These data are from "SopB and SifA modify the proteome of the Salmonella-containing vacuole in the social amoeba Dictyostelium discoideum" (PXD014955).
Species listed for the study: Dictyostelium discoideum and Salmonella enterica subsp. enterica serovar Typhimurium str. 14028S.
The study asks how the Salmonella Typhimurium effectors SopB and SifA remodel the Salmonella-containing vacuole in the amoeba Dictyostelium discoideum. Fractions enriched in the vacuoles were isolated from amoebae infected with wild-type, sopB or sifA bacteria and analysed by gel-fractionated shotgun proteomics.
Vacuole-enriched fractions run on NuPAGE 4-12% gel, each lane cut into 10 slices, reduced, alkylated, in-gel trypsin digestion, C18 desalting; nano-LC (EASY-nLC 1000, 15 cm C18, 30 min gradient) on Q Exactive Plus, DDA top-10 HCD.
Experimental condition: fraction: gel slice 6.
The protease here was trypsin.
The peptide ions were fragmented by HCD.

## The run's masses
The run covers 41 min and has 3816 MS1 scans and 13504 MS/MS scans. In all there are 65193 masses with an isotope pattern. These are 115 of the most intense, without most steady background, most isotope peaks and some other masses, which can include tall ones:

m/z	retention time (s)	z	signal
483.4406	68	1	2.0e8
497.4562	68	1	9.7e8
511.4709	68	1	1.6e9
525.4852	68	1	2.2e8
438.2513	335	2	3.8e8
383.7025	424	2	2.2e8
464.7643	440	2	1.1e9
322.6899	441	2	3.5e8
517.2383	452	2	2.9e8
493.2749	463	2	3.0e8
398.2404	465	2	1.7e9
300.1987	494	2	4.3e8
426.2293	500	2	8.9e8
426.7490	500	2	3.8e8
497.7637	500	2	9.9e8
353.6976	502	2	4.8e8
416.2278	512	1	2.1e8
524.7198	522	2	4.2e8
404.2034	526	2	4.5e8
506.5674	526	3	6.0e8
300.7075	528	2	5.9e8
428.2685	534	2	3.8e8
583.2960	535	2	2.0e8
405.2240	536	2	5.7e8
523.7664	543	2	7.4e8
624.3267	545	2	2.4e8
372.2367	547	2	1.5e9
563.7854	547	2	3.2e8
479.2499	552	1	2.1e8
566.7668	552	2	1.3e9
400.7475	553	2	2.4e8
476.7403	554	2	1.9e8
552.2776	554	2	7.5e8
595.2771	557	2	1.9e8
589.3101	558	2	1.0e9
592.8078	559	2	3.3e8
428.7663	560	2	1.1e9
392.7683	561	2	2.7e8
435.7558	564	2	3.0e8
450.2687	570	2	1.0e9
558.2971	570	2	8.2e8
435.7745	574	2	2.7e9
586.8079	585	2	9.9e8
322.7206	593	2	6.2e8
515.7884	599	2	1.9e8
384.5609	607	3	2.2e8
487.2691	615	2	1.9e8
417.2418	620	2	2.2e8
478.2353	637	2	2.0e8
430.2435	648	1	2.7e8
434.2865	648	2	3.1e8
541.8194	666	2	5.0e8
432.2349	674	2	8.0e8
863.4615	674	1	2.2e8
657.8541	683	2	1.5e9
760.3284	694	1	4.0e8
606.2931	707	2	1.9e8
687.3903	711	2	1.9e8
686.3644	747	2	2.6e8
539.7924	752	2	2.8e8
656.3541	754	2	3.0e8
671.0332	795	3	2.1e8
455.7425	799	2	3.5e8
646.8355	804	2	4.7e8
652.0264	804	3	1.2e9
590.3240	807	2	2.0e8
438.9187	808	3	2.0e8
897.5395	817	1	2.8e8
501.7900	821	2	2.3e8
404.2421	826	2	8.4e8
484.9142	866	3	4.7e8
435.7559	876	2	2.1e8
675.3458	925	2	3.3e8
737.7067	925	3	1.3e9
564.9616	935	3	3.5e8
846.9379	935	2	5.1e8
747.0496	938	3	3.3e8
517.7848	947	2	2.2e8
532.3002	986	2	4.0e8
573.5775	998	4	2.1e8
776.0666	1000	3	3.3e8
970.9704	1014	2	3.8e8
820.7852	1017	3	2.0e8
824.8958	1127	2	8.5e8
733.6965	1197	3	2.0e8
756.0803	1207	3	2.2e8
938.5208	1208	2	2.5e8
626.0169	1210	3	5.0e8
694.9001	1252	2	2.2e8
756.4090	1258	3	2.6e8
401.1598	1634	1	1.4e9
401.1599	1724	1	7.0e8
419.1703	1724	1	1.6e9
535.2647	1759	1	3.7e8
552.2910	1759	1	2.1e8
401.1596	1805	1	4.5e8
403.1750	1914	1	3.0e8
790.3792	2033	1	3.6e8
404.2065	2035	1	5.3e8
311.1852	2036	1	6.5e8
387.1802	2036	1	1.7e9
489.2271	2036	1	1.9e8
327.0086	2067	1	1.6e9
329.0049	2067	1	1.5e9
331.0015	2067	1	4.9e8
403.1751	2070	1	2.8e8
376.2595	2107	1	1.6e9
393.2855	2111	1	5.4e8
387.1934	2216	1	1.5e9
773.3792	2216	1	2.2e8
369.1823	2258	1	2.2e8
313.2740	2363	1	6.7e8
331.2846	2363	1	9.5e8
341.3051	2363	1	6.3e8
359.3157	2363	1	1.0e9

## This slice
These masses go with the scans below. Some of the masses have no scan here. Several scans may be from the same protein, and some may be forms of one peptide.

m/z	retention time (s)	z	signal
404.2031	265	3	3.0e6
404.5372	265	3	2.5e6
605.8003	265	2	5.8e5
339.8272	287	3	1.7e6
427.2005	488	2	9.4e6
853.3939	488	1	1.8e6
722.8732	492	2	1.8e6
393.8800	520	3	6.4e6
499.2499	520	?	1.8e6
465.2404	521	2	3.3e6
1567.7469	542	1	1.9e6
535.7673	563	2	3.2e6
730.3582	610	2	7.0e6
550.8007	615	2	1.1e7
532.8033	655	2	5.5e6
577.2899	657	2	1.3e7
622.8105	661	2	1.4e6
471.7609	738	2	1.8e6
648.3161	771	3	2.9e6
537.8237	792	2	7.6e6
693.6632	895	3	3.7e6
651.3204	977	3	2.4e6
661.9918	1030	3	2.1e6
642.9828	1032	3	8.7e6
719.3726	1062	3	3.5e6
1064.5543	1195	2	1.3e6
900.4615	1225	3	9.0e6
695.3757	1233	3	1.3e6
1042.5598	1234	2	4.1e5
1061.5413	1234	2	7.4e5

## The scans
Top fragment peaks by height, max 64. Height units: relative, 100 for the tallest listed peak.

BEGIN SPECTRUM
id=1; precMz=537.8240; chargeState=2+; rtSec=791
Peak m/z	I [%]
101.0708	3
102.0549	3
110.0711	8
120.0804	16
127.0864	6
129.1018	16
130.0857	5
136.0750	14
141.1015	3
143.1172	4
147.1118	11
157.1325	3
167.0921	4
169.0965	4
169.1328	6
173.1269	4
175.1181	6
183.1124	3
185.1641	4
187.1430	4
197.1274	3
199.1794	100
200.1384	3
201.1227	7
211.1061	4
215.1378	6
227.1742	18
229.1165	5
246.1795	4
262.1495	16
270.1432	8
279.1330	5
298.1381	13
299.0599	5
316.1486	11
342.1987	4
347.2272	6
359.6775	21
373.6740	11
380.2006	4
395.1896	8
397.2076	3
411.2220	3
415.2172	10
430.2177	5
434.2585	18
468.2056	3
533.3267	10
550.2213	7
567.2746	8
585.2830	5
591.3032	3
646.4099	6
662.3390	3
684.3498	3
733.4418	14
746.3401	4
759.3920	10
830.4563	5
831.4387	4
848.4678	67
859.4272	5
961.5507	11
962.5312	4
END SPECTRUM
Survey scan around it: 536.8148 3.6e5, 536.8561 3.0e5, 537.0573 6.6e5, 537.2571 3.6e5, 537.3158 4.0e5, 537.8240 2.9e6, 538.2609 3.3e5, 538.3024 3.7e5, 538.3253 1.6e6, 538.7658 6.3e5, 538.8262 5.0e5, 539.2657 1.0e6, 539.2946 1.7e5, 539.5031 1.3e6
Annotation: 129.1018 = y1-H2O, 130.0857 = y1-NH3, 147.1118 = y1, 173.1269 = SL-CO internal, 183.1124 = SL-H2O internal, 199.1794 = a2, 201.1227 = SL internal, 227.1742 = b2, 229.1165 = ID internal, 246.1795 = y2, 298.1381 = IDS-H2O internal, 316.1486 = IDS internal, 342.1987 = b3, 347.2272 = y3, 411.2220 = b4-H2O, 415.2172 = DSLV internal, 434.2585 = y4, 533.3267 = y5, 646.4099 = y6, 733.4418 = y7, 830.4563 = y8-H2O, 831.4387 = y8-NH3, 848.4678 = y8, 961.5507 = y9
Possible identities: {"LIDSLVSTVK": "99%"}
Protein: Chitinase domain-containing protein 1 (chid1, Q54G42)

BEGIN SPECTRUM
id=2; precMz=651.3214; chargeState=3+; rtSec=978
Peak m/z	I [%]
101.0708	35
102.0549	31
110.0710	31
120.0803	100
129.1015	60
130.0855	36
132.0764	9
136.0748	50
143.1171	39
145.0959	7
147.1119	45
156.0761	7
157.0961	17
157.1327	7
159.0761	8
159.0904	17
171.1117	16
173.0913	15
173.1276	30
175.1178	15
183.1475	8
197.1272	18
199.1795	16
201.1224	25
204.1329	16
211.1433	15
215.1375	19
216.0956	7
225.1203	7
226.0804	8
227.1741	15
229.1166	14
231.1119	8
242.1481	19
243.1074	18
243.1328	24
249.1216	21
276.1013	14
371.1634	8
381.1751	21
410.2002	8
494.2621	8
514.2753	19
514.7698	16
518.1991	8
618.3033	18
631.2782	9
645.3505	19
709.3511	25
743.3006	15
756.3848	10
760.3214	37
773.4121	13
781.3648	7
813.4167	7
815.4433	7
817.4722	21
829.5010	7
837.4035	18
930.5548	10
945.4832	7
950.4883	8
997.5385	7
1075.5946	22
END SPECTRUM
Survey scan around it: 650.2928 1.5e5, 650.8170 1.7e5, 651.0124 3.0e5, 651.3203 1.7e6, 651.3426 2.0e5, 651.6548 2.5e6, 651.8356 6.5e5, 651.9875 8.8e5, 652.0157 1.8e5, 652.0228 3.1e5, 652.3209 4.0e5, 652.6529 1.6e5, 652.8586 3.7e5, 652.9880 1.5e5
Annotation: 101.0708 = Q immonium, 102.0549 = E immonium, 129.1015 = y1-H2O, 130.0855 = y1-NH3, 147.1119 = y1, 276.1013 = b2, 381.1751 = y3, 410.2002 = y7-H2O²⁺, 494.2621 = y4, 518.1991 = b4, 631.2782 = b5, 645.3505 = y6-CH4SO, 709.3511 = y6, 743.3006 = b6-NH3, 760.3214 = b6, 773.4121 = y7-CH4SO, 837.4035 = y7, 950.4883 = y8
Possible identities: {"[+43.0058]-TMQNLEIELQSQLSM[+15.9949]K": "85%", "other": "15%"}
Protein: Keratin, type I cytoskeletal 14 (KRT14, P02533, Homo sapiens) (or a close relative), a common contaminant

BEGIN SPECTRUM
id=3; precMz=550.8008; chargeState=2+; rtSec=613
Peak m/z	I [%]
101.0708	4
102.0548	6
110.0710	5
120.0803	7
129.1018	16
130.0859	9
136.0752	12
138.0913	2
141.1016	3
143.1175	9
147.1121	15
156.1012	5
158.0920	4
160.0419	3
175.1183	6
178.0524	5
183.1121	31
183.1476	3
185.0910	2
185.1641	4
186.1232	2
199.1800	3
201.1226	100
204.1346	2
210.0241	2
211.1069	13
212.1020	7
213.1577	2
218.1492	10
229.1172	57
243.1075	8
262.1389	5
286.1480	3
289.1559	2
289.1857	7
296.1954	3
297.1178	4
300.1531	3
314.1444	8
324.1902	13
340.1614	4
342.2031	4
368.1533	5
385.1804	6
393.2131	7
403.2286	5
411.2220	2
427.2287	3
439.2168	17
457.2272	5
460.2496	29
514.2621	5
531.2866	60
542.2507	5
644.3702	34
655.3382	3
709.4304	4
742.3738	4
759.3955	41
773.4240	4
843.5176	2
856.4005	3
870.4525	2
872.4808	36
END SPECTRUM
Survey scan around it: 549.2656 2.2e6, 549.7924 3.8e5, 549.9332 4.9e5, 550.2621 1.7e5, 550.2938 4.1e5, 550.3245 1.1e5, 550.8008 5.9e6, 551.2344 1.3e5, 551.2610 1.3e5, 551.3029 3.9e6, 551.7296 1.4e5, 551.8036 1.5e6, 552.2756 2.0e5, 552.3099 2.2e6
Annotation: 102.0548 = a1, 129.1018 = y1-H2O, 130.0859 = y1-NH3, 147.1121 = y1, 185.1641 = VL-CO internal, 201.1226 = a2, 211.1069 = b2-H2O, 213.1577 = VL internal, 218.1492 = y2, 229.1172 = b2, 243.1075 = AGN internal, 289.1857 = y3, 300.1531 = DIA internal, 314.1444 = AGNA internal, 324.1902 = b3-H2O, 342.2031 = b3, 403.2286 = y4, 439.2168 = b4-H2O, 457.2272 = b4, 460.2496 = y5, 514.2621 = y6-NH3, 531.2866 = y6, 644.3702 = y7, 742.3738 = y8-NH3, 759.3955 = y8, 872.4808 = y9
Possible identities: {"EVLDIAGNAAK": "99%"}
Protein: Methionine aminopeptidase 1 (metap1, Q54WU3)

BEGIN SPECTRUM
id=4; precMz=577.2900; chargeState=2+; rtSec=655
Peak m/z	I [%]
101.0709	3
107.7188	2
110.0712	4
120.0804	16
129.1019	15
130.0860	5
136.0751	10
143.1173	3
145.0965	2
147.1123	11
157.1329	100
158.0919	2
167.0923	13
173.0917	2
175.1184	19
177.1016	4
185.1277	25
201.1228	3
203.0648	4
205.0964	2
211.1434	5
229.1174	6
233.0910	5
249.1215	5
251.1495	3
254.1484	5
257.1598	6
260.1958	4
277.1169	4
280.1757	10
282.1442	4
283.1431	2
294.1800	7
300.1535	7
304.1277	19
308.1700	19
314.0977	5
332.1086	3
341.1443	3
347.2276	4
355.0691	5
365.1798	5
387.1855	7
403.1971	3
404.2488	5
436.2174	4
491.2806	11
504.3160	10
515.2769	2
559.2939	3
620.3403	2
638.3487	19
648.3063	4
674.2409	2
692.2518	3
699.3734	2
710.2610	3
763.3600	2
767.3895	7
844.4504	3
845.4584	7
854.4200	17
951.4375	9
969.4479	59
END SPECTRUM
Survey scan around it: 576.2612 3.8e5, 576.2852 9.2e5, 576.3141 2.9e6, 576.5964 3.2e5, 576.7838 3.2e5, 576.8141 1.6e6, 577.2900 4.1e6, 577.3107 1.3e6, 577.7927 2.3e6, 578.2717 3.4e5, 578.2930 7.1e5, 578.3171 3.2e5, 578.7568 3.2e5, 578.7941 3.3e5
Annotation: 120.0804 = F immonium, 129.1019 = y1-H2O, 130.0860 = y1-NH3, 147.1123 = y1, 157.1329 = a2, 185.1277 = b2, 201.1228 = SI internal, 203.0648 = DS internal, 229.1174 = ID internal, 249.1215 = EF-CO internal, 260.1958 = y2, 277.1169 = EF internal, 282.1442 = b3-H2O, 300.1535 = b3, 314.0977 = DSE-H2O internal, 332.1086 = DSE internal, 347.2276 = y3, 387.1855 = b4, 404.2488 = y4, 491.2806 = y5, 620.3403 = y6-H2O, 638.3487 = y6, 767.3895 = y7, 854.4200 = y8, 951.4375 = y9-H2O, 969.4479 = y9
Possible identities: {"AIDSEFSGSIK": "99%"}
Protein: Annexin A7 (nxnA, P24639)

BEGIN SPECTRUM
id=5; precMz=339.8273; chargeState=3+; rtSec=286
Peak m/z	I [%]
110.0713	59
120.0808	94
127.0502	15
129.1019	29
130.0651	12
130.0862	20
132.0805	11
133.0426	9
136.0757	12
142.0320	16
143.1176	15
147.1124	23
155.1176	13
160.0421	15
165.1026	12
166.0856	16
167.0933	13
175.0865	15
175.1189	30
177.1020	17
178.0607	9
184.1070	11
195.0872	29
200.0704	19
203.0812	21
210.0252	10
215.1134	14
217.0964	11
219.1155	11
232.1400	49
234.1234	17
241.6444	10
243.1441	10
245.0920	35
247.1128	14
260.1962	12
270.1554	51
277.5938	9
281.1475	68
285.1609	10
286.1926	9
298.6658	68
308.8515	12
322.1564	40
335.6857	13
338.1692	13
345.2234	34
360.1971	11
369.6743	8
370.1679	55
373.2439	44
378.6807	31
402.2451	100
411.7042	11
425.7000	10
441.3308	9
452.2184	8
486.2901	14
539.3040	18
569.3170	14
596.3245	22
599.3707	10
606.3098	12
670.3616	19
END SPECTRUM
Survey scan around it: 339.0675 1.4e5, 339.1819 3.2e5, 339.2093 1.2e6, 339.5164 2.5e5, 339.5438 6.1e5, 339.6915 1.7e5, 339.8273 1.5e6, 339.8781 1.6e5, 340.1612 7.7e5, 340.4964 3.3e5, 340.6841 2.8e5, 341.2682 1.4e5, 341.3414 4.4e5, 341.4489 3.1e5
Annotation: 110.0713 = H immonium, 120.0808 = F immonium, 133.0426 = C(cam) immonium, 167.0933 = GH-CO internal, 175.1189 = y1, 195.0872 = GH internal, 215.1134 = y2-NH3, 232.1400 = y2, 234.1234 = a2, 245.0920 = b2-NH3, 270.1554 = y5²⁺, 298.6658 = y6²⁺, 345.2234 = y3, 370.1679 = y7-NH3²⁺, 378.6807 = y7²⁺, 402.2451 = y4, 452.2184 = y8²⁺, 539.3040 = y5, 596.3245 = y6
Possible identities: {"NFC[+57.0215]GHGIGR": "99%"}
Protein: Methionine aminopeptidase 1 (metap1, Q54WU3)

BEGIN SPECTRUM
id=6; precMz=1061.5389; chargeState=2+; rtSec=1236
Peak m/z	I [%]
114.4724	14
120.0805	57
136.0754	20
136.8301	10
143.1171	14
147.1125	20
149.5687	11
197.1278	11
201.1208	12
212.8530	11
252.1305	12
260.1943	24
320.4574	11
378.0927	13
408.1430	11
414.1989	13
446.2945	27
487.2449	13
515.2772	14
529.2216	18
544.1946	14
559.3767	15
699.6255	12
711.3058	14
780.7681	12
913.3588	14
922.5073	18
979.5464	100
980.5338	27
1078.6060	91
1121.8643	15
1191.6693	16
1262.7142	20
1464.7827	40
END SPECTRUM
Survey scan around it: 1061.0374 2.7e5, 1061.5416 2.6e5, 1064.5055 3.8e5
Annotation: 120.0805 = F immonium, 143.1171 = a2, 147.1125 = y1, 201.1208 = IS internal, 260.1943 = y2, 414.1989 = b4, 446.2945 = y4, 529.2216 = b5, 559.3767 = y5, 913.3588 = b9-NH3, 922.5073 = y8, 979.5464 = y9, 1078.6060 = y10, 1262.7142 = y12, 1464.7827 = y14
Possible identities: {"IGENDQSDAIVGSEFISVLK with an M+1 precursor": "99%"}
Protein: Chitinase domain-containing protein 1 (chid1, Q54G42)

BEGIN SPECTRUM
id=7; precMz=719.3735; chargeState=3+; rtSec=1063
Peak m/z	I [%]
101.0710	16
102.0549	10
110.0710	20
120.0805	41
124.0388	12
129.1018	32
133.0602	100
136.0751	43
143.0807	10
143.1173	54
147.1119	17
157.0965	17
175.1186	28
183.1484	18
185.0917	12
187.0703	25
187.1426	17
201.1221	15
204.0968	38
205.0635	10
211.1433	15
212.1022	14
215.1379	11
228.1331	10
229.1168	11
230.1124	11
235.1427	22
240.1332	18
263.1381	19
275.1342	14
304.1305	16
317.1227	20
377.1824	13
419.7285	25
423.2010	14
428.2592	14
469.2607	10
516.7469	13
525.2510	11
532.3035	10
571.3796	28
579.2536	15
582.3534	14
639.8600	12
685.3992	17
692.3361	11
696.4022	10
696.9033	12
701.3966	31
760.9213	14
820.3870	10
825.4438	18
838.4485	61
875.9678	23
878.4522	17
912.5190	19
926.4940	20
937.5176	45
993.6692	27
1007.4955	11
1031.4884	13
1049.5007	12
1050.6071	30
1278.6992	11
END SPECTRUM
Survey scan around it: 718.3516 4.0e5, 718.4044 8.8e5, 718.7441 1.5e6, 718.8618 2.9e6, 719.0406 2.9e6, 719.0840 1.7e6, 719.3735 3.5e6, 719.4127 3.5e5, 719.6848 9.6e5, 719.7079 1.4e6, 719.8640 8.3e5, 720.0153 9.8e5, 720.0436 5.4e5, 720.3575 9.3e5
Annotation: 102.0549 = E immonium, 110.0710 = H immonium, 129.1018 = a2, 157.0965 = b2, 175.1186 = y1, 240.1332 = b3-CH4SO, 304.1305 = b3, 419.7285 = y7²⁺, 469.2607 = y8²⁺, 582.3534 = y10²⁺, 639.8600 = y11²⁺, 696.4022 = y12²⁺, 696.9033 = y12²⁺ 13C, 701.3966 = y6, 760.9213 = y13²⁺, 825.4438 = y14²⁺, 838.4485 = y7, 875.9678 = y15²⁺, 937.5176 = y8, 1050.6071 = y9, 1278.6992 = y11
Possible identities: {"VGM[+15.9949]TTEELDIIVHNAVIER with an M+1 precursor": "99%"}
Protein: Methionine aminopeptidase 1 (metap1, Q54WU3)

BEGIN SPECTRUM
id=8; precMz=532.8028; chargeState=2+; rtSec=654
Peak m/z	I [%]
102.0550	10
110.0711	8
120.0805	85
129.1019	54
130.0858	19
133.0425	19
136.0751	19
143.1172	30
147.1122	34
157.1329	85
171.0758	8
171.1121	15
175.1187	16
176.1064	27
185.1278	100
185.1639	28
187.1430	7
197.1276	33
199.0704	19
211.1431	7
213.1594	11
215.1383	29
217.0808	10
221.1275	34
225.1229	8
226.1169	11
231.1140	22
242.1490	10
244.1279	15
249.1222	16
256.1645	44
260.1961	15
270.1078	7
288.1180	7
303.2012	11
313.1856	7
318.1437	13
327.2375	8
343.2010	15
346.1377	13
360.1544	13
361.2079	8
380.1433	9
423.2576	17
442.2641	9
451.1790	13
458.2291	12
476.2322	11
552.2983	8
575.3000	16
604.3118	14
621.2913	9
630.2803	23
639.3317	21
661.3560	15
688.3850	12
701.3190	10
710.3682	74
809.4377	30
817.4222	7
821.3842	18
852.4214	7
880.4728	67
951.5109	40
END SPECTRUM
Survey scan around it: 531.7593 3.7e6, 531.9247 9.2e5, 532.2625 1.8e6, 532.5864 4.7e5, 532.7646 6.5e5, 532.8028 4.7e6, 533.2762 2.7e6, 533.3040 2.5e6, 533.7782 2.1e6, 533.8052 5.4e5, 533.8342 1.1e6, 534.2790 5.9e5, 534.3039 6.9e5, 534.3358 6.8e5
Annotation: 102.0550 = E immonium, 129.1019 = y1-H2O, 130.0858 = y1-NH3, 136.0751 = Y immonium, 143.1172 = AV-CO internal, 147.1122 = y1, 157.1329 = a2, 171.1121 = AV internal, 185.1278 = b2, 199.0704 = SE-H2O internal, 217.0808 = SE internal, 242.1490 = AAV internal, 256.1645 = b3, 260.1961 = y2, 270.1078 = ASE-H2O internal, 288.1180 = ASE internal, 313.1856 = AAVA internal, 380.1433 = SEY internal, 423.2576 = y3, 451.1790 = ASEY internal, 552.2983 = y4, 639.3317 = y5, 710.3682 = y6, 809.4377 = y7, 880.4728 = y8, 951.5109 = y9
Possible identities: {"IAAVASEYIK": "99%"}
Protein: Annexin A7 (nxnA, P24639)

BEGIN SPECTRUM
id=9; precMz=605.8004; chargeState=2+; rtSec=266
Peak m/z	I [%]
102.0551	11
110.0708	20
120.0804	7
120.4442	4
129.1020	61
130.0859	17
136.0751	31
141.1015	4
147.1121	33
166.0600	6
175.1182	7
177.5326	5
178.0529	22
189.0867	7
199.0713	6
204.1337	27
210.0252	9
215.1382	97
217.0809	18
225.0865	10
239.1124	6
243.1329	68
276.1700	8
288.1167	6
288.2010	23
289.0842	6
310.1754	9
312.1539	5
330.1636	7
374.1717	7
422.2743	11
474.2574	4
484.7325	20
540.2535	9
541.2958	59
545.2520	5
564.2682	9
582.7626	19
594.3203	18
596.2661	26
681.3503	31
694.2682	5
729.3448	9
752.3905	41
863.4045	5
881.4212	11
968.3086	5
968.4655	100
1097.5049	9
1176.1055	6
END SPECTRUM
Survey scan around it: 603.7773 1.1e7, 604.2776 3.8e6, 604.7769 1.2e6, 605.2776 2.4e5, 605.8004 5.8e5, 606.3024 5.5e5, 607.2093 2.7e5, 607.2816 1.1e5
Annotation: 102.0551 = E immonium, 120.0804 = F immonium, 129.1020 = y1-H2O, 130.0859 = y1-NH3, 147.1121 = y1, 189.0867 = ES-CO internal, 199.0713 = ES-H2O internal, 215.1382 = a2, 217.0809 = ES internal, 243.1329 = b2, 276.1700 = FK internal, 288.1167 = SEA internal, 312.1539 = b3-H2O, 330.1636 = b3, 422.2743 = y3, 484.7325 = y9²⁺, 540.2535 = y10-H2O²⁺, 594.3203 = y5, 681.3503 = y6, 752.3905 = y7, 881.4212 = y8, 968.4655 = y9, 1097.5049 = y10
Possible identities: {"LESEASGDFKK": "99%"}
Protein: Annexin A7 (nxnA, P24639)

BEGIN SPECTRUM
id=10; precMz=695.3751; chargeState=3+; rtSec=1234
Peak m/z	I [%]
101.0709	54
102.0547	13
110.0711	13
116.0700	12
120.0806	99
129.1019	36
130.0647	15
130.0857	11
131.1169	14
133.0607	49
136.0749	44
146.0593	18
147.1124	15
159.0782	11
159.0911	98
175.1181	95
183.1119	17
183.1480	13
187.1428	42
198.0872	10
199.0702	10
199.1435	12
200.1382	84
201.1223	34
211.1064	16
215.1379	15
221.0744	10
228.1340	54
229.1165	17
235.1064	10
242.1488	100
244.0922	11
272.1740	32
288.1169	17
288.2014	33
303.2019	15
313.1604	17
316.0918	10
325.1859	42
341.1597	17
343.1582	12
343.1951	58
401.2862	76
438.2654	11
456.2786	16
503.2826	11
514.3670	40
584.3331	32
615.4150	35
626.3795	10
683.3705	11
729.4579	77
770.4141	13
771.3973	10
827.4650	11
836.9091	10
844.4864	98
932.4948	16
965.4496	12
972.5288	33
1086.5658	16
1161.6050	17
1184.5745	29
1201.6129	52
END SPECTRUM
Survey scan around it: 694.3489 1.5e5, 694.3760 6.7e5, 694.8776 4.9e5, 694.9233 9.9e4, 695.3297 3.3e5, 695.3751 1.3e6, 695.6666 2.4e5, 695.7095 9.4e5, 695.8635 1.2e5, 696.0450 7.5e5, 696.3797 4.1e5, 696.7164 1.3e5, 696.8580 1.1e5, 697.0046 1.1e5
Annotation: 101.0709 = Q immonium, 159.0911 = W immonium, 175.1181 = y1, 187.1428 = TL-CO internal, 201.1223 = LD-CO internal, 215.1379 = TL internal, 229.1165 = LD internal, 242.1488 = b2, 244.0922 = QD internal, 288.2014 = y2, 325.1859 = b3-H2O, 343.1582 = LDN internal, 343.1951 = b3, 401.2862 = y3, 438.2654 = b4-H2O, 456.2786 = b4, 514.3670 = y4, 584.3331 = b5, 615.4150 = y5, 729.4579 = y6, 770.4141 = b6, 827.4650 = y7-NH3, 844.4864 = y7, 1184.5745 = y10-NH3, 1201.6129 = y10
Possible identities: {"IQTLQWLDNQDNTILLR": "99%"}
Protein: Lysosomal alpha-mannosidase (manA, P34098)

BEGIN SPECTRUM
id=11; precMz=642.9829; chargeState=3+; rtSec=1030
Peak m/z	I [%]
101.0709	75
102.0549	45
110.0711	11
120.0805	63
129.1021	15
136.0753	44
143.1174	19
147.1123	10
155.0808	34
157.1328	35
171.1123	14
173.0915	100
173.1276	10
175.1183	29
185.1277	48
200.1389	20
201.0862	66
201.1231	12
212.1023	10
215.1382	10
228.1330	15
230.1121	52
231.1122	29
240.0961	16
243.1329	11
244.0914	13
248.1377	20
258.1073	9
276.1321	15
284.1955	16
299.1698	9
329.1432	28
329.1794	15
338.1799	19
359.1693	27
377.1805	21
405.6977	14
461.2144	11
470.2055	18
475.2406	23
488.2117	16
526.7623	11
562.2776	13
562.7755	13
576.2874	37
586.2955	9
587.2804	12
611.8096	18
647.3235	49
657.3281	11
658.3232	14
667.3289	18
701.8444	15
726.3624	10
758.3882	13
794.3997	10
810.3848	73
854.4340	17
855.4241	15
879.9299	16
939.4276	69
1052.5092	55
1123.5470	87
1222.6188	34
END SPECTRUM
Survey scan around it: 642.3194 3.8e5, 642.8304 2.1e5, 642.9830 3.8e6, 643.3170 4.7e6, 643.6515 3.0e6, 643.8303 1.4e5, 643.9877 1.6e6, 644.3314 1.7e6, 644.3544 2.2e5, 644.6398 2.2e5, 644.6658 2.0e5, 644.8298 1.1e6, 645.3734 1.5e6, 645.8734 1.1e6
Annotation: 101.0709 = Q immonium, 102.0549 = E immonium, 110.0711 = H immonium, 120.0805 = F immonium, 136.0753 = Y immonium, 143.1174 = VA-CO internal, 157.1328 = AL-CO internal, 171.1123 = VA internal, 173.0915 = a2, 175.1183 = y1, 185.1277 = AL internal, 200.1389 = QV-CO internal, 201.0862 = b2, 212.1023 = TQ-H2O internal, 215.1382 = LE-CO internal, 228.1330 = QV internal, 230.1121 = TQ internal, 240.0961 = EQ-H2O internal, 243.1329 = LE internal, 248.1377 = QF-CO internal, 258.1073 = EQ internal, 276.1321 = QF internal, 284.1955 = VAL internal, 299.1698 = QVA internal, 329.1432 = b3, 329.1794 = TQV internal, 338.1799 = y2, 359.1693 = QFT-H2O internal, 377.1805 = QFT internal, 405.6977 = y6²⁺, 461.2144 = y7-H2O²⁺, 475.2406 = y3, 526.7623 = y8²⁺, 562.2776 = y9²⁺, 562.7755 = y9²⁺ 13C, 576.2874 = y4, 611.8096 = y10²⁺, 647.3235 = y5, 667.3289 = y11-NH3²⁺, 726.3624 = y12²⁺, 810.3848 = y6, 855.4241 = y14-NH3²⁺, 939.4276 = y7, 1052.5092 = y8, 1123.5470 = y9, 1222.6188 = y10
Possible identities: {"AEQFTQVALEYATHYR": "99%"}
Protein: Lysosomal alpha-mannosidase (manA, P34098)

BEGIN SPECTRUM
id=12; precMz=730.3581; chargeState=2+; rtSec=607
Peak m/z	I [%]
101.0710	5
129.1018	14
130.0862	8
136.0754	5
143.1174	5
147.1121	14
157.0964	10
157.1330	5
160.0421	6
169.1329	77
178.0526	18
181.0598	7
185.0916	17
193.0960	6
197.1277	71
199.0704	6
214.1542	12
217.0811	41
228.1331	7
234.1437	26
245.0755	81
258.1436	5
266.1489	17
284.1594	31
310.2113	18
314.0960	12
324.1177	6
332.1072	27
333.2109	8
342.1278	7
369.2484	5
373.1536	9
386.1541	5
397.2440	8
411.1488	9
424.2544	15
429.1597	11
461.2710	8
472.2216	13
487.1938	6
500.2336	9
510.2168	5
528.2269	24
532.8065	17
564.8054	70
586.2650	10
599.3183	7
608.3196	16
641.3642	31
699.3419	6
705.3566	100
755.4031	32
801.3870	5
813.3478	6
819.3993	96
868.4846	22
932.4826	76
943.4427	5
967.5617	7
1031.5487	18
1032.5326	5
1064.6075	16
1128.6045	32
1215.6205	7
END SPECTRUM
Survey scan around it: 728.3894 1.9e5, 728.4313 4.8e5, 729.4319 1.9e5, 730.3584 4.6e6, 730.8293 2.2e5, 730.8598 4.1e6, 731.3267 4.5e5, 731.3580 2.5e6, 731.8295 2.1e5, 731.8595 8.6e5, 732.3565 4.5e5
Annotation: 101.0710 = Q immonium, 129.1018 = y1-H2O, 130.0862 = y1-NH3, 147.1121 = y1, 157.0964 = SP-CO internal, 169.1329 = PV-CO internal, 185.0916 = SP internal, 197.1277 = PV internal, 217.0811 = a2, 228.1331 = IN internal, 234.1437 = y2, 245.0755 = b2, 266.1489 = SPV-H2O internal, 284.1594 = SPV internal, 310.2113 = PVI internal, 314.0960 = b3-H2O, 332.1072 = b3, 333.2109 = y3, 373.1536 = PM[+15.9949]Q internal, 397.2440 = SPVI internal, 411.1488 = b4-H2O, 424.2544 = PVIN internal, 429.1597 = b4, 461.2710 = y4, 472.2216 = INPM[+15.9949] internal, 487.1938 = NPM[+15.9949]Q internal, 500.2336 = a5, 510.2168 = b5-H2O, 528.2269 = b5, 532.8065 = y10-CH4SO²⁺, 564.8054 = y10²⁺, 599.3183 = y11-H2O²⁺, 608.3196 = y11²⁺, 705.3566 = y6, 755.4031 = y7-CH4SO, 801.3870 = y7-H2O, 819.3993 = y7, 868.4846 = y8-CH4SO, 932.4826 = y8, 1031.5487 = y9, 1064.6075 = y10-CH4SO, 1128.6045 = y10
Possible identities: {"DESPVINPM[+15.9949]QVSK": "99%"}
Protein: Annexin A7 (nxnA, P24639)

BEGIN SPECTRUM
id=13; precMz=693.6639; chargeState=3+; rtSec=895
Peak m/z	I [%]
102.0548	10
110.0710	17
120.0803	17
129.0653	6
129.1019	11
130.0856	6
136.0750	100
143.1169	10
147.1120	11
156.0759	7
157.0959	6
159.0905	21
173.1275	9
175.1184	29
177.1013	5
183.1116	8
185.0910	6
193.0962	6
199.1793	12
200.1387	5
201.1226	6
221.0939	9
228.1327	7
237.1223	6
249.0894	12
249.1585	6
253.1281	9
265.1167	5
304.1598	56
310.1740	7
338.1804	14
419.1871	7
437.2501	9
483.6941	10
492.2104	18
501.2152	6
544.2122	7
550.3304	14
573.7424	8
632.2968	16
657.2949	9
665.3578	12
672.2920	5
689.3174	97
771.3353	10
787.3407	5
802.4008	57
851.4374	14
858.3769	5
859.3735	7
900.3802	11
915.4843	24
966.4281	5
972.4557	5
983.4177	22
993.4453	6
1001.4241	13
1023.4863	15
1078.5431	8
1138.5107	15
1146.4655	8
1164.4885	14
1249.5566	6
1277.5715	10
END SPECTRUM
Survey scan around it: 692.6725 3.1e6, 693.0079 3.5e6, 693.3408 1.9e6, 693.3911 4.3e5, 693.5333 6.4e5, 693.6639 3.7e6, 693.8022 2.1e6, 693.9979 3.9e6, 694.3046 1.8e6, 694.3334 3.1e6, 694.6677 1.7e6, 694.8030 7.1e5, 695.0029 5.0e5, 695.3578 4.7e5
Annotation: 102.0548 = E immonium, 110.0710 = H immonium, 120.0803 = F immonium, 136.0750 = Y immonium, 175.1184 = y1, 177.1013 = a2, 200.1387 = LN-CO internal, 228.1327 = LN internal, 237.1223 = TY-CO internal, 265.1167 = TY internal, 304.1598 = y2, 419.1871 = y3, 492.2104 = b9-H2O²⁺, 501.2152 = b9²⁺, 544.2122 = b5, 573.7424 = b10-H2O²⁺, 632.2968 = y5, 657.2949 = b6, 672.2920 = y6-NH3, 689.3174 = y6, 771.3353 = b7, 802.4008 = y7, 900.3802 = b8, 915.4843 = y8, 983.4177 = b9-H2O, 1001.4241 = b9, 1078.5431 = y9, 1164.4885 = b10, 1277.5715 = b11
Possible identities: {"GFHSDLNETYLIGNVDER": "99%"}
Protein: Methionine aminopeptidase 1 (metap1, Q54WU3)

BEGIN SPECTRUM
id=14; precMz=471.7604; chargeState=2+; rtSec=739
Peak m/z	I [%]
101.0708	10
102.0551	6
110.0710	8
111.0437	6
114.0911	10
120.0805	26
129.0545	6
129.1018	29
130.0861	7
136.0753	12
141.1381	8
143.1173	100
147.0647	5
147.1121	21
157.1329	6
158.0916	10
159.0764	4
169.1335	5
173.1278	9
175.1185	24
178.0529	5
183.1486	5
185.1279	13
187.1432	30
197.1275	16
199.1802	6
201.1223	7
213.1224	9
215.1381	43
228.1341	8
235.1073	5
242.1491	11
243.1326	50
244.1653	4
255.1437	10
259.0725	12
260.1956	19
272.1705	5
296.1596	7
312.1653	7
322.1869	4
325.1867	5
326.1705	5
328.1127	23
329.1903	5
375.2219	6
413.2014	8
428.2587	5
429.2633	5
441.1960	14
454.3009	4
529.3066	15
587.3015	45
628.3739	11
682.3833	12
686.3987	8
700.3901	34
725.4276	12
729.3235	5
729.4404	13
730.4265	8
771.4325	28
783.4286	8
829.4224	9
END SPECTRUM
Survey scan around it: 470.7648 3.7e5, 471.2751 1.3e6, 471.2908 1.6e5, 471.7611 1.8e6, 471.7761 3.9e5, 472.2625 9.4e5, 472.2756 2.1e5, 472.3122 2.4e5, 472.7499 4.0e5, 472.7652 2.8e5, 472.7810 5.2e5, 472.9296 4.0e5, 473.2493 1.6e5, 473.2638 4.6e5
Annotation: 102.0551 = E immonium, 129.1018 = y1-H2O, 130.0861 = y1-NH3, 147.1121 = y1, 215.1381 = a2, 243.1326 = b2, 260.1956 = y2, 326.1705 = LPD internal, 328.1127 = PDD internal, 375.2219 = y3, 441.1960 = LPDD internal, 587.3015 = y5, 700.3901 = y6, 829.4224 = y7
Possible identities: {"LELPDDLK": "95%"}
Protein: Uncharacterized protein (DDB_G0289469, Q54HG8)

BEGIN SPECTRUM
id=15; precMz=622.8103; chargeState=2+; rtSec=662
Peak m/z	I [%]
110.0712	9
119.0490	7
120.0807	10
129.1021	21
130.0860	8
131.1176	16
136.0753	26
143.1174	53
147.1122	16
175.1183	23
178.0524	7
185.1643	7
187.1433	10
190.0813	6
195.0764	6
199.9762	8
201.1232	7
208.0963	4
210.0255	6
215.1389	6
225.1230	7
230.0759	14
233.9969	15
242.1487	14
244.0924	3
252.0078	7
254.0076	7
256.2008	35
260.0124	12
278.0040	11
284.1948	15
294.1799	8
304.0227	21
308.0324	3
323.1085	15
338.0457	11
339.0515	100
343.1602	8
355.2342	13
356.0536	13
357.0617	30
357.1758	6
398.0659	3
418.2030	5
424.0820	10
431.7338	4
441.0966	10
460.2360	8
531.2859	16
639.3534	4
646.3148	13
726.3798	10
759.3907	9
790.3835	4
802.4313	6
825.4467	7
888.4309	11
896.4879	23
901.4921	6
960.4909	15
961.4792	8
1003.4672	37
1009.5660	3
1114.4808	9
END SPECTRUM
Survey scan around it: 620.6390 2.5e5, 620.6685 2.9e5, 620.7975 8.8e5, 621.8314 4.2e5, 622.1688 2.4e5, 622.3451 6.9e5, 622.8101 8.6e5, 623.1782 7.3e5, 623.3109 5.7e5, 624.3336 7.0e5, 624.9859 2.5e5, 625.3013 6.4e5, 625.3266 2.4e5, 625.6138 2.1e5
Annotation: 175.1183 = y1, 225.1230 = b2-NH3, 242.1487 = b2, 357.1758 = b3, 418.2030 = y3, 531.2859 = y4, 646.3148 = y5, 759.3907 = y6, 888.4309 = y7, 1003.4672 = y8
Possible identities: {"LQDELDIQDR": "99%"}
Protein: Uncharacterized protein (DDB_G0289469, Q54HG8)

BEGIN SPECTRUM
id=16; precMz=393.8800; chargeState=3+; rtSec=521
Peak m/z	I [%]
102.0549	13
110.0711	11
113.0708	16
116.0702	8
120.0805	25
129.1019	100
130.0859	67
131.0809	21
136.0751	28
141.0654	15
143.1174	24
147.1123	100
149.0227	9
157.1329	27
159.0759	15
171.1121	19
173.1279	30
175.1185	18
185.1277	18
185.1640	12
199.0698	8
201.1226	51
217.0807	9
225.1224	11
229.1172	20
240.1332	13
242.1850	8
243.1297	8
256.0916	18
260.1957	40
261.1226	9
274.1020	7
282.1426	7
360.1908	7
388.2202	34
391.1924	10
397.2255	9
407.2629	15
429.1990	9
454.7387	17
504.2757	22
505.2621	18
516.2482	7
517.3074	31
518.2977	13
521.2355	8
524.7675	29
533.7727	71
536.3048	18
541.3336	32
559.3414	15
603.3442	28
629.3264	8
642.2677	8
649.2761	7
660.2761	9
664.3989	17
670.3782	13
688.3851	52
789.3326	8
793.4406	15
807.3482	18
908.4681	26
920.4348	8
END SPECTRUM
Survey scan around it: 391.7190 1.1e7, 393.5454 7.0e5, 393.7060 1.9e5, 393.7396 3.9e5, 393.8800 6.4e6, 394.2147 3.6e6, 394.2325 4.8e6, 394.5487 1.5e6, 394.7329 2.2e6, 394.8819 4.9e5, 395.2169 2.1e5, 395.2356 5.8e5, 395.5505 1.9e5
Annotation: 102.0549 = E immonium, 120.0805 = F immonium, 129.1019 = y1-H2O, 130.0859 = y1-NH3, 131.0809 = GT-CO internal, 141.0654 = GT-H2O internal, 143.1174 = a2, 147.1123 = y1, 159.0759 = GT internal, 171.1121 = b2, 199.0698 = TD-H2O internal, 217.0807 = TD internal, 242.1850 = y2-H2O, 256.0916 = GTD-H2O internal, 260.1957 = y2, 274.1020 = GTD internal, 388.2202 = y6-H2O²⁺, 397.2255 = y6²⁺, 407.2629 = y3, 454.7387 = y7²⁺, 505.2621 = y8²⁺, 518.2977 = y4-H2O, 524.7675 = y9-H2O²⁺, 533.7727 = y9²⁺, 536.3048 = y4, 664.3989 = y5, 793.4406 = y6, 908.4681 = y7, 920.4348 = b8
Possible identities: {"IGTDEKEFIK": "99%"}
Protein: Annexin A7 (nxnA, P24639)

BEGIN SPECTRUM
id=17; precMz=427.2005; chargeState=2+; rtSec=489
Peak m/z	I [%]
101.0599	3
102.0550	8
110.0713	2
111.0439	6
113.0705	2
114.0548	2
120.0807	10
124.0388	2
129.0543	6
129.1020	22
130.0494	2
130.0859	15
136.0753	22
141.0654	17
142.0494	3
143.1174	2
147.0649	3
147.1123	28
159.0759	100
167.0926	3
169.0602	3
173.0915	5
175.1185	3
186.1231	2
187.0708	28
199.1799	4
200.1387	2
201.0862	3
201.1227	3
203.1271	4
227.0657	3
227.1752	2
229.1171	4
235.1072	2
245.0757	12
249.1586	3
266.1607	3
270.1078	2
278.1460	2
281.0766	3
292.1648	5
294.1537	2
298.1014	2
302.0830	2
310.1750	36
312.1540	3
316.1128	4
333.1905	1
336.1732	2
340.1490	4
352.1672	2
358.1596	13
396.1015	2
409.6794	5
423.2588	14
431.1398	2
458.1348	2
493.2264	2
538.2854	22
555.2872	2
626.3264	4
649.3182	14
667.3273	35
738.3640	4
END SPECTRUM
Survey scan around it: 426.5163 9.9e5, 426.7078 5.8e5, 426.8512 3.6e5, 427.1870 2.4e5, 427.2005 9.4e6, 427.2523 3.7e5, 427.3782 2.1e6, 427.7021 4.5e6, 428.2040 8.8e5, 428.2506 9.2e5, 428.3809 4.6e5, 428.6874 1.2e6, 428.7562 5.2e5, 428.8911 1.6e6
Annotation: 102.0550 = E immonium, 129.1020 = y1-H2O, 130.0859 = y1-NH3, 136.0753 = Y immonium, 147.1123 = y1, 159.0759 = a2, 169.0602 = b2-H2O, 173.0915 = AE-CO internal, 187.0708 = b2, 201.0862 = AE internal, 201.1227 = DL-CO internal, 227.0657 = ED-H2O internal, 229.1171 = DL internal, 245.0757 = ED internal, 292.1648 = y2-H2O, 298.1014 = b3-H2O, 310.1750 = y2, 316.1128 = b3, 340.1490 = EDL-H2O internal, 358.1596 = EDL internal, 423.2588 = y3, 431.1398 = b4, 538.2854 = y4, 649.3182 = y5-H2O, 667.3273 = y5, 738.3640 = y6
Possible identities: {"DAEDLYK": "99%"}
Protein: Annexin A7 (nxnA, P24639)

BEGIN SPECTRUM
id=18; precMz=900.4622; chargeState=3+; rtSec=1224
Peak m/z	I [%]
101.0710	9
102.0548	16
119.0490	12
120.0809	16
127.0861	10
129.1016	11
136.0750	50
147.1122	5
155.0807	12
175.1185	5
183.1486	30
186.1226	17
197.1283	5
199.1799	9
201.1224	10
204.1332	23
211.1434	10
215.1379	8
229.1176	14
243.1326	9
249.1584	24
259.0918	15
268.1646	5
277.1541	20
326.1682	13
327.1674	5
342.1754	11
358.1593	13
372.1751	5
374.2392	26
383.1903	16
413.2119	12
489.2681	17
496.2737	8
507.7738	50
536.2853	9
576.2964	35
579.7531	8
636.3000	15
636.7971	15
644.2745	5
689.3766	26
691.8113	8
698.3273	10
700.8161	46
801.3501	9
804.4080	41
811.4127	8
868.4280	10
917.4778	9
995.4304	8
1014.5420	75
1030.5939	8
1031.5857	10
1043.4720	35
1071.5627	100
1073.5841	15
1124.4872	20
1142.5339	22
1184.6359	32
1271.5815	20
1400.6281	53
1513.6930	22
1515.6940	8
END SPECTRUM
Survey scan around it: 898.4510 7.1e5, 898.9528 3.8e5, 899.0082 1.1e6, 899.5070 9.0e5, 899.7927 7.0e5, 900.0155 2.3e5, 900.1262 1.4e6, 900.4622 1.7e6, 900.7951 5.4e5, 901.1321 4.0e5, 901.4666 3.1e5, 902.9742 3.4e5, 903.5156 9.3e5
Annotation: 102.0548 = E immonium, 127.0861 = GP-CO internal, 129.1016 = y1-H2O, 136.0750 = Y immonium, 147.1122 = y1, 155.0807 = GP internal, 183.1486 = PI-CO internal, 186.1226 = y2-H2O, 201.1224 = IS internal, 204.1332 = y2, 211.1434 = PI internal, 215.1379 = LE-CO internal, 229.1176 = EV internal, 243.1326 = LE internal, 249.1584 = a2, 259.0918 = EE internal, 268.1646 = IGP internal, 277.1541 = b2, 326.1682 = PID internal, 358.1593 = EVE internal, 372.1751 = EEI internal, 374.2392 = y4, 383.1903 = GPID internal, 489.2681 = y5, 507.7738 = y10²⁺, 536.2853 = y11²⁺, 576.2964 = y6, 636.3000 = b11²⁺, 636.7971 = b11²⁺ 13C, 689.3766 = y7, 691.8113 = b12-H2O²⁺, 700.8161 = b12²⁺, 801.3501 = b7, 804.4080 = y8, 917.4778 = y9, 1014.5420 = y10, 1043.4720 = b9, 1071.5627 = y11, 1142.5339 = b10, 1184.6359 = y12, 1271.5815 = b11, 1400.6281 = b12, 1513.6930 = b13
Possible identities: {"LYSNADHLEVEEIIGPIDISDGIGK with an M+2 precursor": "99%"}
Protein: Lysosomal alpha-mannosidase (manA, P34098)

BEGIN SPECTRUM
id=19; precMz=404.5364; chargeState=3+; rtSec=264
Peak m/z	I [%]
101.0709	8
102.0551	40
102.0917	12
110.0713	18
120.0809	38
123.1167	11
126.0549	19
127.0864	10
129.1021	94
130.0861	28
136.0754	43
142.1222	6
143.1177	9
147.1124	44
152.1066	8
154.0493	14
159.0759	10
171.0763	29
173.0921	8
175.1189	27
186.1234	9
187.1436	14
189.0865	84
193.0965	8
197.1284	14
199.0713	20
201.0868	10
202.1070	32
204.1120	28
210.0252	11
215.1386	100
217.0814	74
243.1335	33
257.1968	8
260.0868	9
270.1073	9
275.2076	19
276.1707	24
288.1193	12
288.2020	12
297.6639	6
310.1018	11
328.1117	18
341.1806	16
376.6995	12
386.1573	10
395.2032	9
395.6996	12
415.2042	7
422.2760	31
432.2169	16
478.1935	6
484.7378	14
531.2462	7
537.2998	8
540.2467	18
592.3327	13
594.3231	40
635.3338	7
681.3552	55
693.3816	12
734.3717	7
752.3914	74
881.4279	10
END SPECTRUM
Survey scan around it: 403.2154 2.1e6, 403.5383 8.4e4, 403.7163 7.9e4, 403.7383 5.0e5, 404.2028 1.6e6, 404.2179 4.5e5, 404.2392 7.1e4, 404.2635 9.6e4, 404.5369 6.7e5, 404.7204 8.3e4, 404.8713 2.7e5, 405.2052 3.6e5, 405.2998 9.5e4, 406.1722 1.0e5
Annotation: 102.0551 = E immonium, 120.0809 = F immonium, 129.1021 = y1-H2O, 130.0861 = y1-NH3, 147.1124 = y1, 215.1386 = a2, 243.1335 = b2, 257.1968 = y2-H2O, 260.0868 = SGD internal, 270.1073 = SEA-H2O internal, 275.2076 = y2, 288.1193 = SEA internal, 297.6639 = y5²⁺, 341.1806 = y6²⁺, 376.6995 = y7²⁺, 422.2760 = y3, 432.2169 = y8-H2O²⁺, 484.7378 = y9²⁺, 537.2998 = y4, 540.2467 = y10-H2O²⁺, 594.3231 = y5, 681.3552 = y6, 752.3914 = y7, 881.4279 = y8
Possible identities: {"LESEASGDFKK with an M+1 precursor": "99%"}
Protein: Annexin A7 (nxnA, P24639)

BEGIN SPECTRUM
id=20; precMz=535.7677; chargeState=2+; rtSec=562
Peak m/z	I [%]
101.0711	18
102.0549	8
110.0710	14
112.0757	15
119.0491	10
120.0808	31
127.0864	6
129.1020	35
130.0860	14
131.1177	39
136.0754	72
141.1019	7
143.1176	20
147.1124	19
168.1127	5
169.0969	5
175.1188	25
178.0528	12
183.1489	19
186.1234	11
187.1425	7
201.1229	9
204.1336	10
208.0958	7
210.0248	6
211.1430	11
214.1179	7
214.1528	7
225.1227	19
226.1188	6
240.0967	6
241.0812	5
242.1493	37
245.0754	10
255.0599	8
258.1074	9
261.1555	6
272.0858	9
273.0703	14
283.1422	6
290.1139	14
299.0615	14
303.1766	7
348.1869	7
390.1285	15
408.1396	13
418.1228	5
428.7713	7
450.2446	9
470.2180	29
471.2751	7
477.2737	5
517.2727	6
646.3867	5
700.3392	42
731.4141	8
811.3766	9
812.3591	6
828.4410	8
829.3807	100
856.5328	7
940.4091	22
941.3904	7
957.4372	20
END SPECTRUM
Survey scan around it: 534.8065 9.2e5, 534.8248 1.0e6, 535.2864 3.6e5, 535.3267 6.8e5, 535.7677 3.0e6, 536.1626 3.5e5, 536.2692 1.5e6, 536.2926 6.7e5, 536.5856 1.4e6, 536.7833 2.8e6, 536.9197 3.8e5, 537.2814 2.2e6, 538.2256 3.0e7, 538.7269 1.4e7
Annotation: 101.0711 = Q immonium, 102.0549 = E immonium, 120.0808 = F immonium, 136.0754 = Y immonium, 175.1188 = y1, 214.1528 = a2, 225.1227 = b2-NH3, 240.0967 = QE-H2O internal, 242.1493 = b2, 258.1074 = QE internal, 303.1766 = y2, 450.2446 = y3, 470.2180 = y7-H2O²⁺, 700.3392 = y5, 811.3766 = y6-H2O, 812.3591 = y6-NH3, 829.3807 = y6, 940.4091 = y7-NH3, 957.4372 = y7
Possible identities: {"IQEYSFQR": "95%"}
Protein: Peter Pan-like protein (ppan, Q54N44)

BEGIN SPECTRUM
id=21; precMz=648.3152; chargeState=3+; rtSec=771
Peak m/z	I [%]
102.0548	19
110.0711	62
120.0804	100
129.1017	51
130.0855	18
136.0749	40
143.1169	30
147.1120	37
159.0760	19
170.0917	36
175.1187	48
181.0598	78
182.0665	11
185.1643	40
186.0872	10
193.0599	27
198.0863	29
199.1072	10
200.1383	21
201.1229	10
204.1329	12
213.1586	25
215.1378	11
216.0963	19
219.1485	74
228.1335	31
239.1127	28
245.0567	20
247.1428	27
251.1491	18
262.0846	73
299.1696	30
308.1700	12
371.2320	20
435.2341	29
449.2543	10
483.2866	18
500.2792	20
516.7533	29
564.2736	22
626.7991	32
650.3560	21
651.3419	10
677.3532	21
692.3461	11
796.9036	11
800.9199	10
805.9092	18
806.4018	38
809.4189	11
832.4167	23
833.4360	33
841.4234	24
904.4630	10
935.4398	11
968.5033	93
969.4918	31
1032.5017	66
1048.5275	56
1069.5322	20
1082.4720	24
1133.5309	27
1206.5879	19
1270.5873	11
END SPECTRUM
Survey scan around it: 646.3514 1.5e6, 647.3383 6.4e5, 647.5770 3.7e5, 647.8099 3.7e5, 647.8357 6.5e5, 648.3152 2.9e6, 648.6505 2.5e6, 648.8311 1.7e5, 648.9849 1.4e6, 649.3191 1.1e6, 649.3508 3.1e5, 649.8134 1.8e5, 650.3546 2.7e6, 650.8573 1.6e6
Annotation: 102.0548 = E immonium, 110.0711 = H immonium, 175.1187 = y1, 198.0863 = b2-CH4SO, 245.0567 = b2-NH3, 262.0846 = b2, 299.1696 = ANI internal, 435.2341 = y3, 500.2792 = y4-CH4SO, 516.7533 = y8²⁺, 564.2736 = y4, 626.7991 = y10-H2O²⁺, 677.3532 = y5, 692.3461 = y11²⁺, 796.9036 = y13-H2O²⁺, 805.9092 = y13²⁺, 806.4018 = y6, 832.4167 = y14-H2O²⁺, 841.4234 = y14²⁺, 935.4398 = y7, 1032.5017 = y8, 1133.5309 = y9, 1270.5873 = y10
Possible identities: {"NM[+15.9949]ANIIHTPEEIEIM[+15.9949]R": "99%"}
Protein: Methionine aminopeptidase 1 (metap1, Q54WU3)

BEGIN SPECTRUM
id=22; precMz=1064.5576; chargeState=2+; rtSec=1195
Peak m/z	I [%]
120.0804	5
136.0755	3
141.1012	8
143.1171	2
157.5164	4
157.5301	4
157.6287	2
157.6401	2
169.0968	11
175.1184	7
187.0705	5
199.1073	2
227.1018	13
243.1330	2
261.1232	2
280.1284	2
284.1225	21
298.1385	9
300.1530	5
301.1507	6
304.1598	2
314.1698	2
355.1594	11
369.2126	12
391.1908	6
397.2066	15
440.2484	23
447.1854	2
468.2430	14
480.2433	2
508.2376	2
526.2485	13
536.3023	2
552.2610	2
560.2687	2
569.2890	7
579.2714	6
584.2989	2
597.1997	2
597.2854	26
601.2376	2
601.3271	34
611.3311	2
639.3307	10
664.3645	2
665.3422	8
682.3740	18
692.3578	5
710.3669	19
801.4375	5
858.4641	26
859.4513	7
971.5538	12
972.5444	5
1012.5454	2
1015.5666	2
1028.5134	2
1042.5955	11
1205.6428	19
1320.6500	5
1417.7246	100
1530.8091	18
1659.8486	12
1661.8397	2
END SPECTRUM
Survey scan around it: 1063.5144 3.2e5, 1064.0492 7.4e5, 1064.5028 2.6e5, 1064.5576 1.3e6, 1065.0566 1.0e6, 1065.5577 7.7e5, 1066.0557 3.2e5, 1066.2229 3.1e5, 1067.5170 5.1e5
Annotation: 136.0755 = Y immonium, 141.1012 = a2, 169.0968 = b2, 175.1184 = y1, 187.0705 = EG internal, 199.1073 = PE-CO internal, 227.1018 = PE internal, 243.1330 = IE internal, 280.1284 = b3-H2O, 284.1225 = PEG internal, 298.1385 = b3, 300.1530 = EGI internal, 304.1598 = y2, 355.1594 = b4, 391.1908 = y3, 397.2066 = PEGI internal, 440.2484 = a5, 447.1854 = PDYA internal, 468.2430 = b5, 526.2485 = PEGIE internal, 560.2687 = PDYAI internal, 569.2890 = a6, 579.2714 = b6-H2O, 584.2989 = y5-NH3, 597.2854 = b6, 601.3271 = y5, 639.3307 = PEGIEL internal, 682.3740 = a7, 692.3578 = b7-H2O, 710.3669 = b7, 801.4375 = y7, 858.4641 = y8, 971.5538 = y9, 1205.6428 = y11, 1417.7246 = y13, 1530.8091 = y14, 1659.8486 = y15
Possible identities: {"APEGIELPDYAIGSIPISER with an M+1 precursor": "99%"}
Protein: Methionine aminopeptidase 1 (metap1, Q54WU3)

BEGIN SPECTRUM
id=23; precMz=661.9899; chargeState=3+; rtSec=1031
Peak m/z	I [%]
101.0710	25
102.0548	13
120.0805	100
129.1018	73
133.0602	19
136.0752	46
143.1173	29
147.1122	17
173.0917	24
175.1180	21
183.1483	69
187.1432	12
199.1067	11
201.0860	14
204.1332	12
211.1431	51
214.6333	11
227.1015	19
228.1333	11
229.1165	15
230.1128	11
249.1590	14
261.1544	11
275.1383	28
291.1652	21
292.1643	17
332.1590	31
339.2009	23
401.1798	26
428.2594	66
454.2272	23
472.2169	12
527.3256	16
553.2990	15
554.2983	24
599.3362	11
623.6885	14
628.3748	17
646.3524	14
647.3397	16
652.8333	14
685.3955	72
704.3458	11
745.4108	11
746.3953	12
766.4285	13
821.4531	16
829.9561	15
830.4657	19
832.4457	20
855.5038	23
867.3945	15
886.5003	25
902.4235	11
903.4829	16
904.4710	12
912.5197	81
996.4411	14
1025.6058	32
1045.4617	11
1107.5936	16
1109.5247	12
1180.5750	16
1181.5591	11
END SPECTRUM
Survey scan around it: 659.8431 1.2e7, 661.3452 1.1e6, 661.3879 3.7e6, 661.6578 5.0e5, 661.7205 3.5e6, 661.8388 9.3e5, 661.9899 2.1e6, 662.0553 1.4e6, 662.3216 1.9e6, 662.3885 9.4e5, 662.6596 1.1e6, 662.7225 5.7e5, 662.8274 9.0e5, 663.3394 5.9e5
Annotation: 101.0710 = Q immonium, 102.0548 = E immonium, 120.0805 = F immonium, 136.0752 = Y immonium, 173.0917 = a2, 175.1180 = y1, 201.0860 = b2, 704.3458 = y5, 867.3945 = y6, 996.4411 = y7, 1109.5247 = y8, 1180.5750 = y9
Possible identities: {"AEQFTQVALEYATH[+57.0215]YR": "35%", "other": "65%"}
Protein: Lysosomal alpha-mannosidase (manA, P34098), if the peptide is right

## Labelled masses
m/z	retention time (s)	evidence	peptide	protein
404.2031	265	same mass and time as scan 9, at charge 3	LESEASGDFKK	nxnA
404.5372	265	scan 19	LESEASGDFKK with an M+1 precursor	nxnA
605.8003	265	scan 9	LESEASGDFKK	nxnA
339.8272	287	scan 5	NFC[+57.0215]GHGIGR	metap1
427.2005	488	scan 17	DAEDLYK	nxnA
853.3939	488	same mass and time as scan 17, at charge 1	DAEDLYK	nxnA
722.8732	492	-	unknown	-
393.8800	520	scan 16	IGTDEKEFIK	nxnA
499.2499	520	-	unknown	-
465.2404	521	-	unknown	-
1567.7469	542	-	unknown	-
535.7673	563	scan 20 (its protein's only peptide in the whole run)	IQEYSFQR	ppan (rests on one peptide)
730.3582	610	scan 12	DESPVINPM[+15.9949]QVSK	nxnA
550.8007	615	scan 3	EVLDIAGNAAK	metap1
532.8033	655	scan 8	IAAVASEYIK	nxnA
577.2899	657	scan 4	AIDSEFSGSIK	nxnA
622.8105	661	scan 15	LQDELDIQDR	Uncharacterized protein (Q54HG8)
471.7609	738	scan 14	LELPDDLK	Uncharacterized protein (Q54HG8)
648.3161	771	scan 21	NM[+15.9949]ANIIHTPEEIEIM[+15.9949]R	metap1
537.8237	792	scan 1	LIDSLVSTVK	chid1
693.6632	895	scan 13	GFHSDLNETYLIGNVDER	metap1
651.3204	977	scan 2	[+43.0058]-TMQNLEIELQSQLSM[+15.9949]K	KRT14 of Homo sapiens (or a close relative), a contaminant
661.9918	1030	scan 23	AEQFTQVALEYATH[+57.0215]YR (only a guess)	manA, if the peptide is right
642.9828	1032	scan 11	AEQFTQVALEYATHYR	manA
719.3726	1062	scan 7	VGM[+15.9949]TTEELDIIVHNAVIER with an M+1 precursor	metap1
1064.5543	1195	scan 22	APEGIELPDYAIGSIPISER with an M+1 precursor	metap1
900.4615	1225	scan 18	LYSNADHLEVEEIIGPIDISDGIGK with an M+2 precursor	manA
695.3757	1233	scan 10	IQTLQWLDNQDNTILLR	manA
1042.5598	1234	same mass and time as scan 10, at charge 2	IQTLQWLDNQDNTILLR	manA
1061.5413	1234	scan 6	IGENDQSDAIVGSEFISVLK with an M+1 precursor	chid1

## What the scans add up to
- Scans 1 and 6: 2 peptides of Chitinase domain-containing protein 1 (chid1, Q54G42). These scans cover residues 170-179 and 298-317 of its 385 residues.
- Scans 3, 5, 7, 13, 21 and 22: 6 peptides of Methionine aminopeptidase 1 (metap1, Q54WU3). These scans cover residues 82-101, 107-122, 130-159, 209-226 and 272-280 of its 367 residues.
- Scans 4, 8, 9, 12, 16, 17 and 19: 6 peptides of Annexin A7 (nxnA, P24639). These scans cover residues 287-297, 307-326, 332-341, 351-360 and 370-380 of its 462 residues.
- Scans 10, 11 and 18: 3 peptides of Lysosomal alpha-mannosidase (manA, P34098). These scans cover residues 266-281, 699-723 and 900-916 of its 1010 residues. Scan 23 may belong here too.
- Scans 14 and 15: 2 peptides of Uncharacterized protein (DDB_G0289469, Q54HG8). These scans cover residues 346-355 and 478-485 of its 607 residues.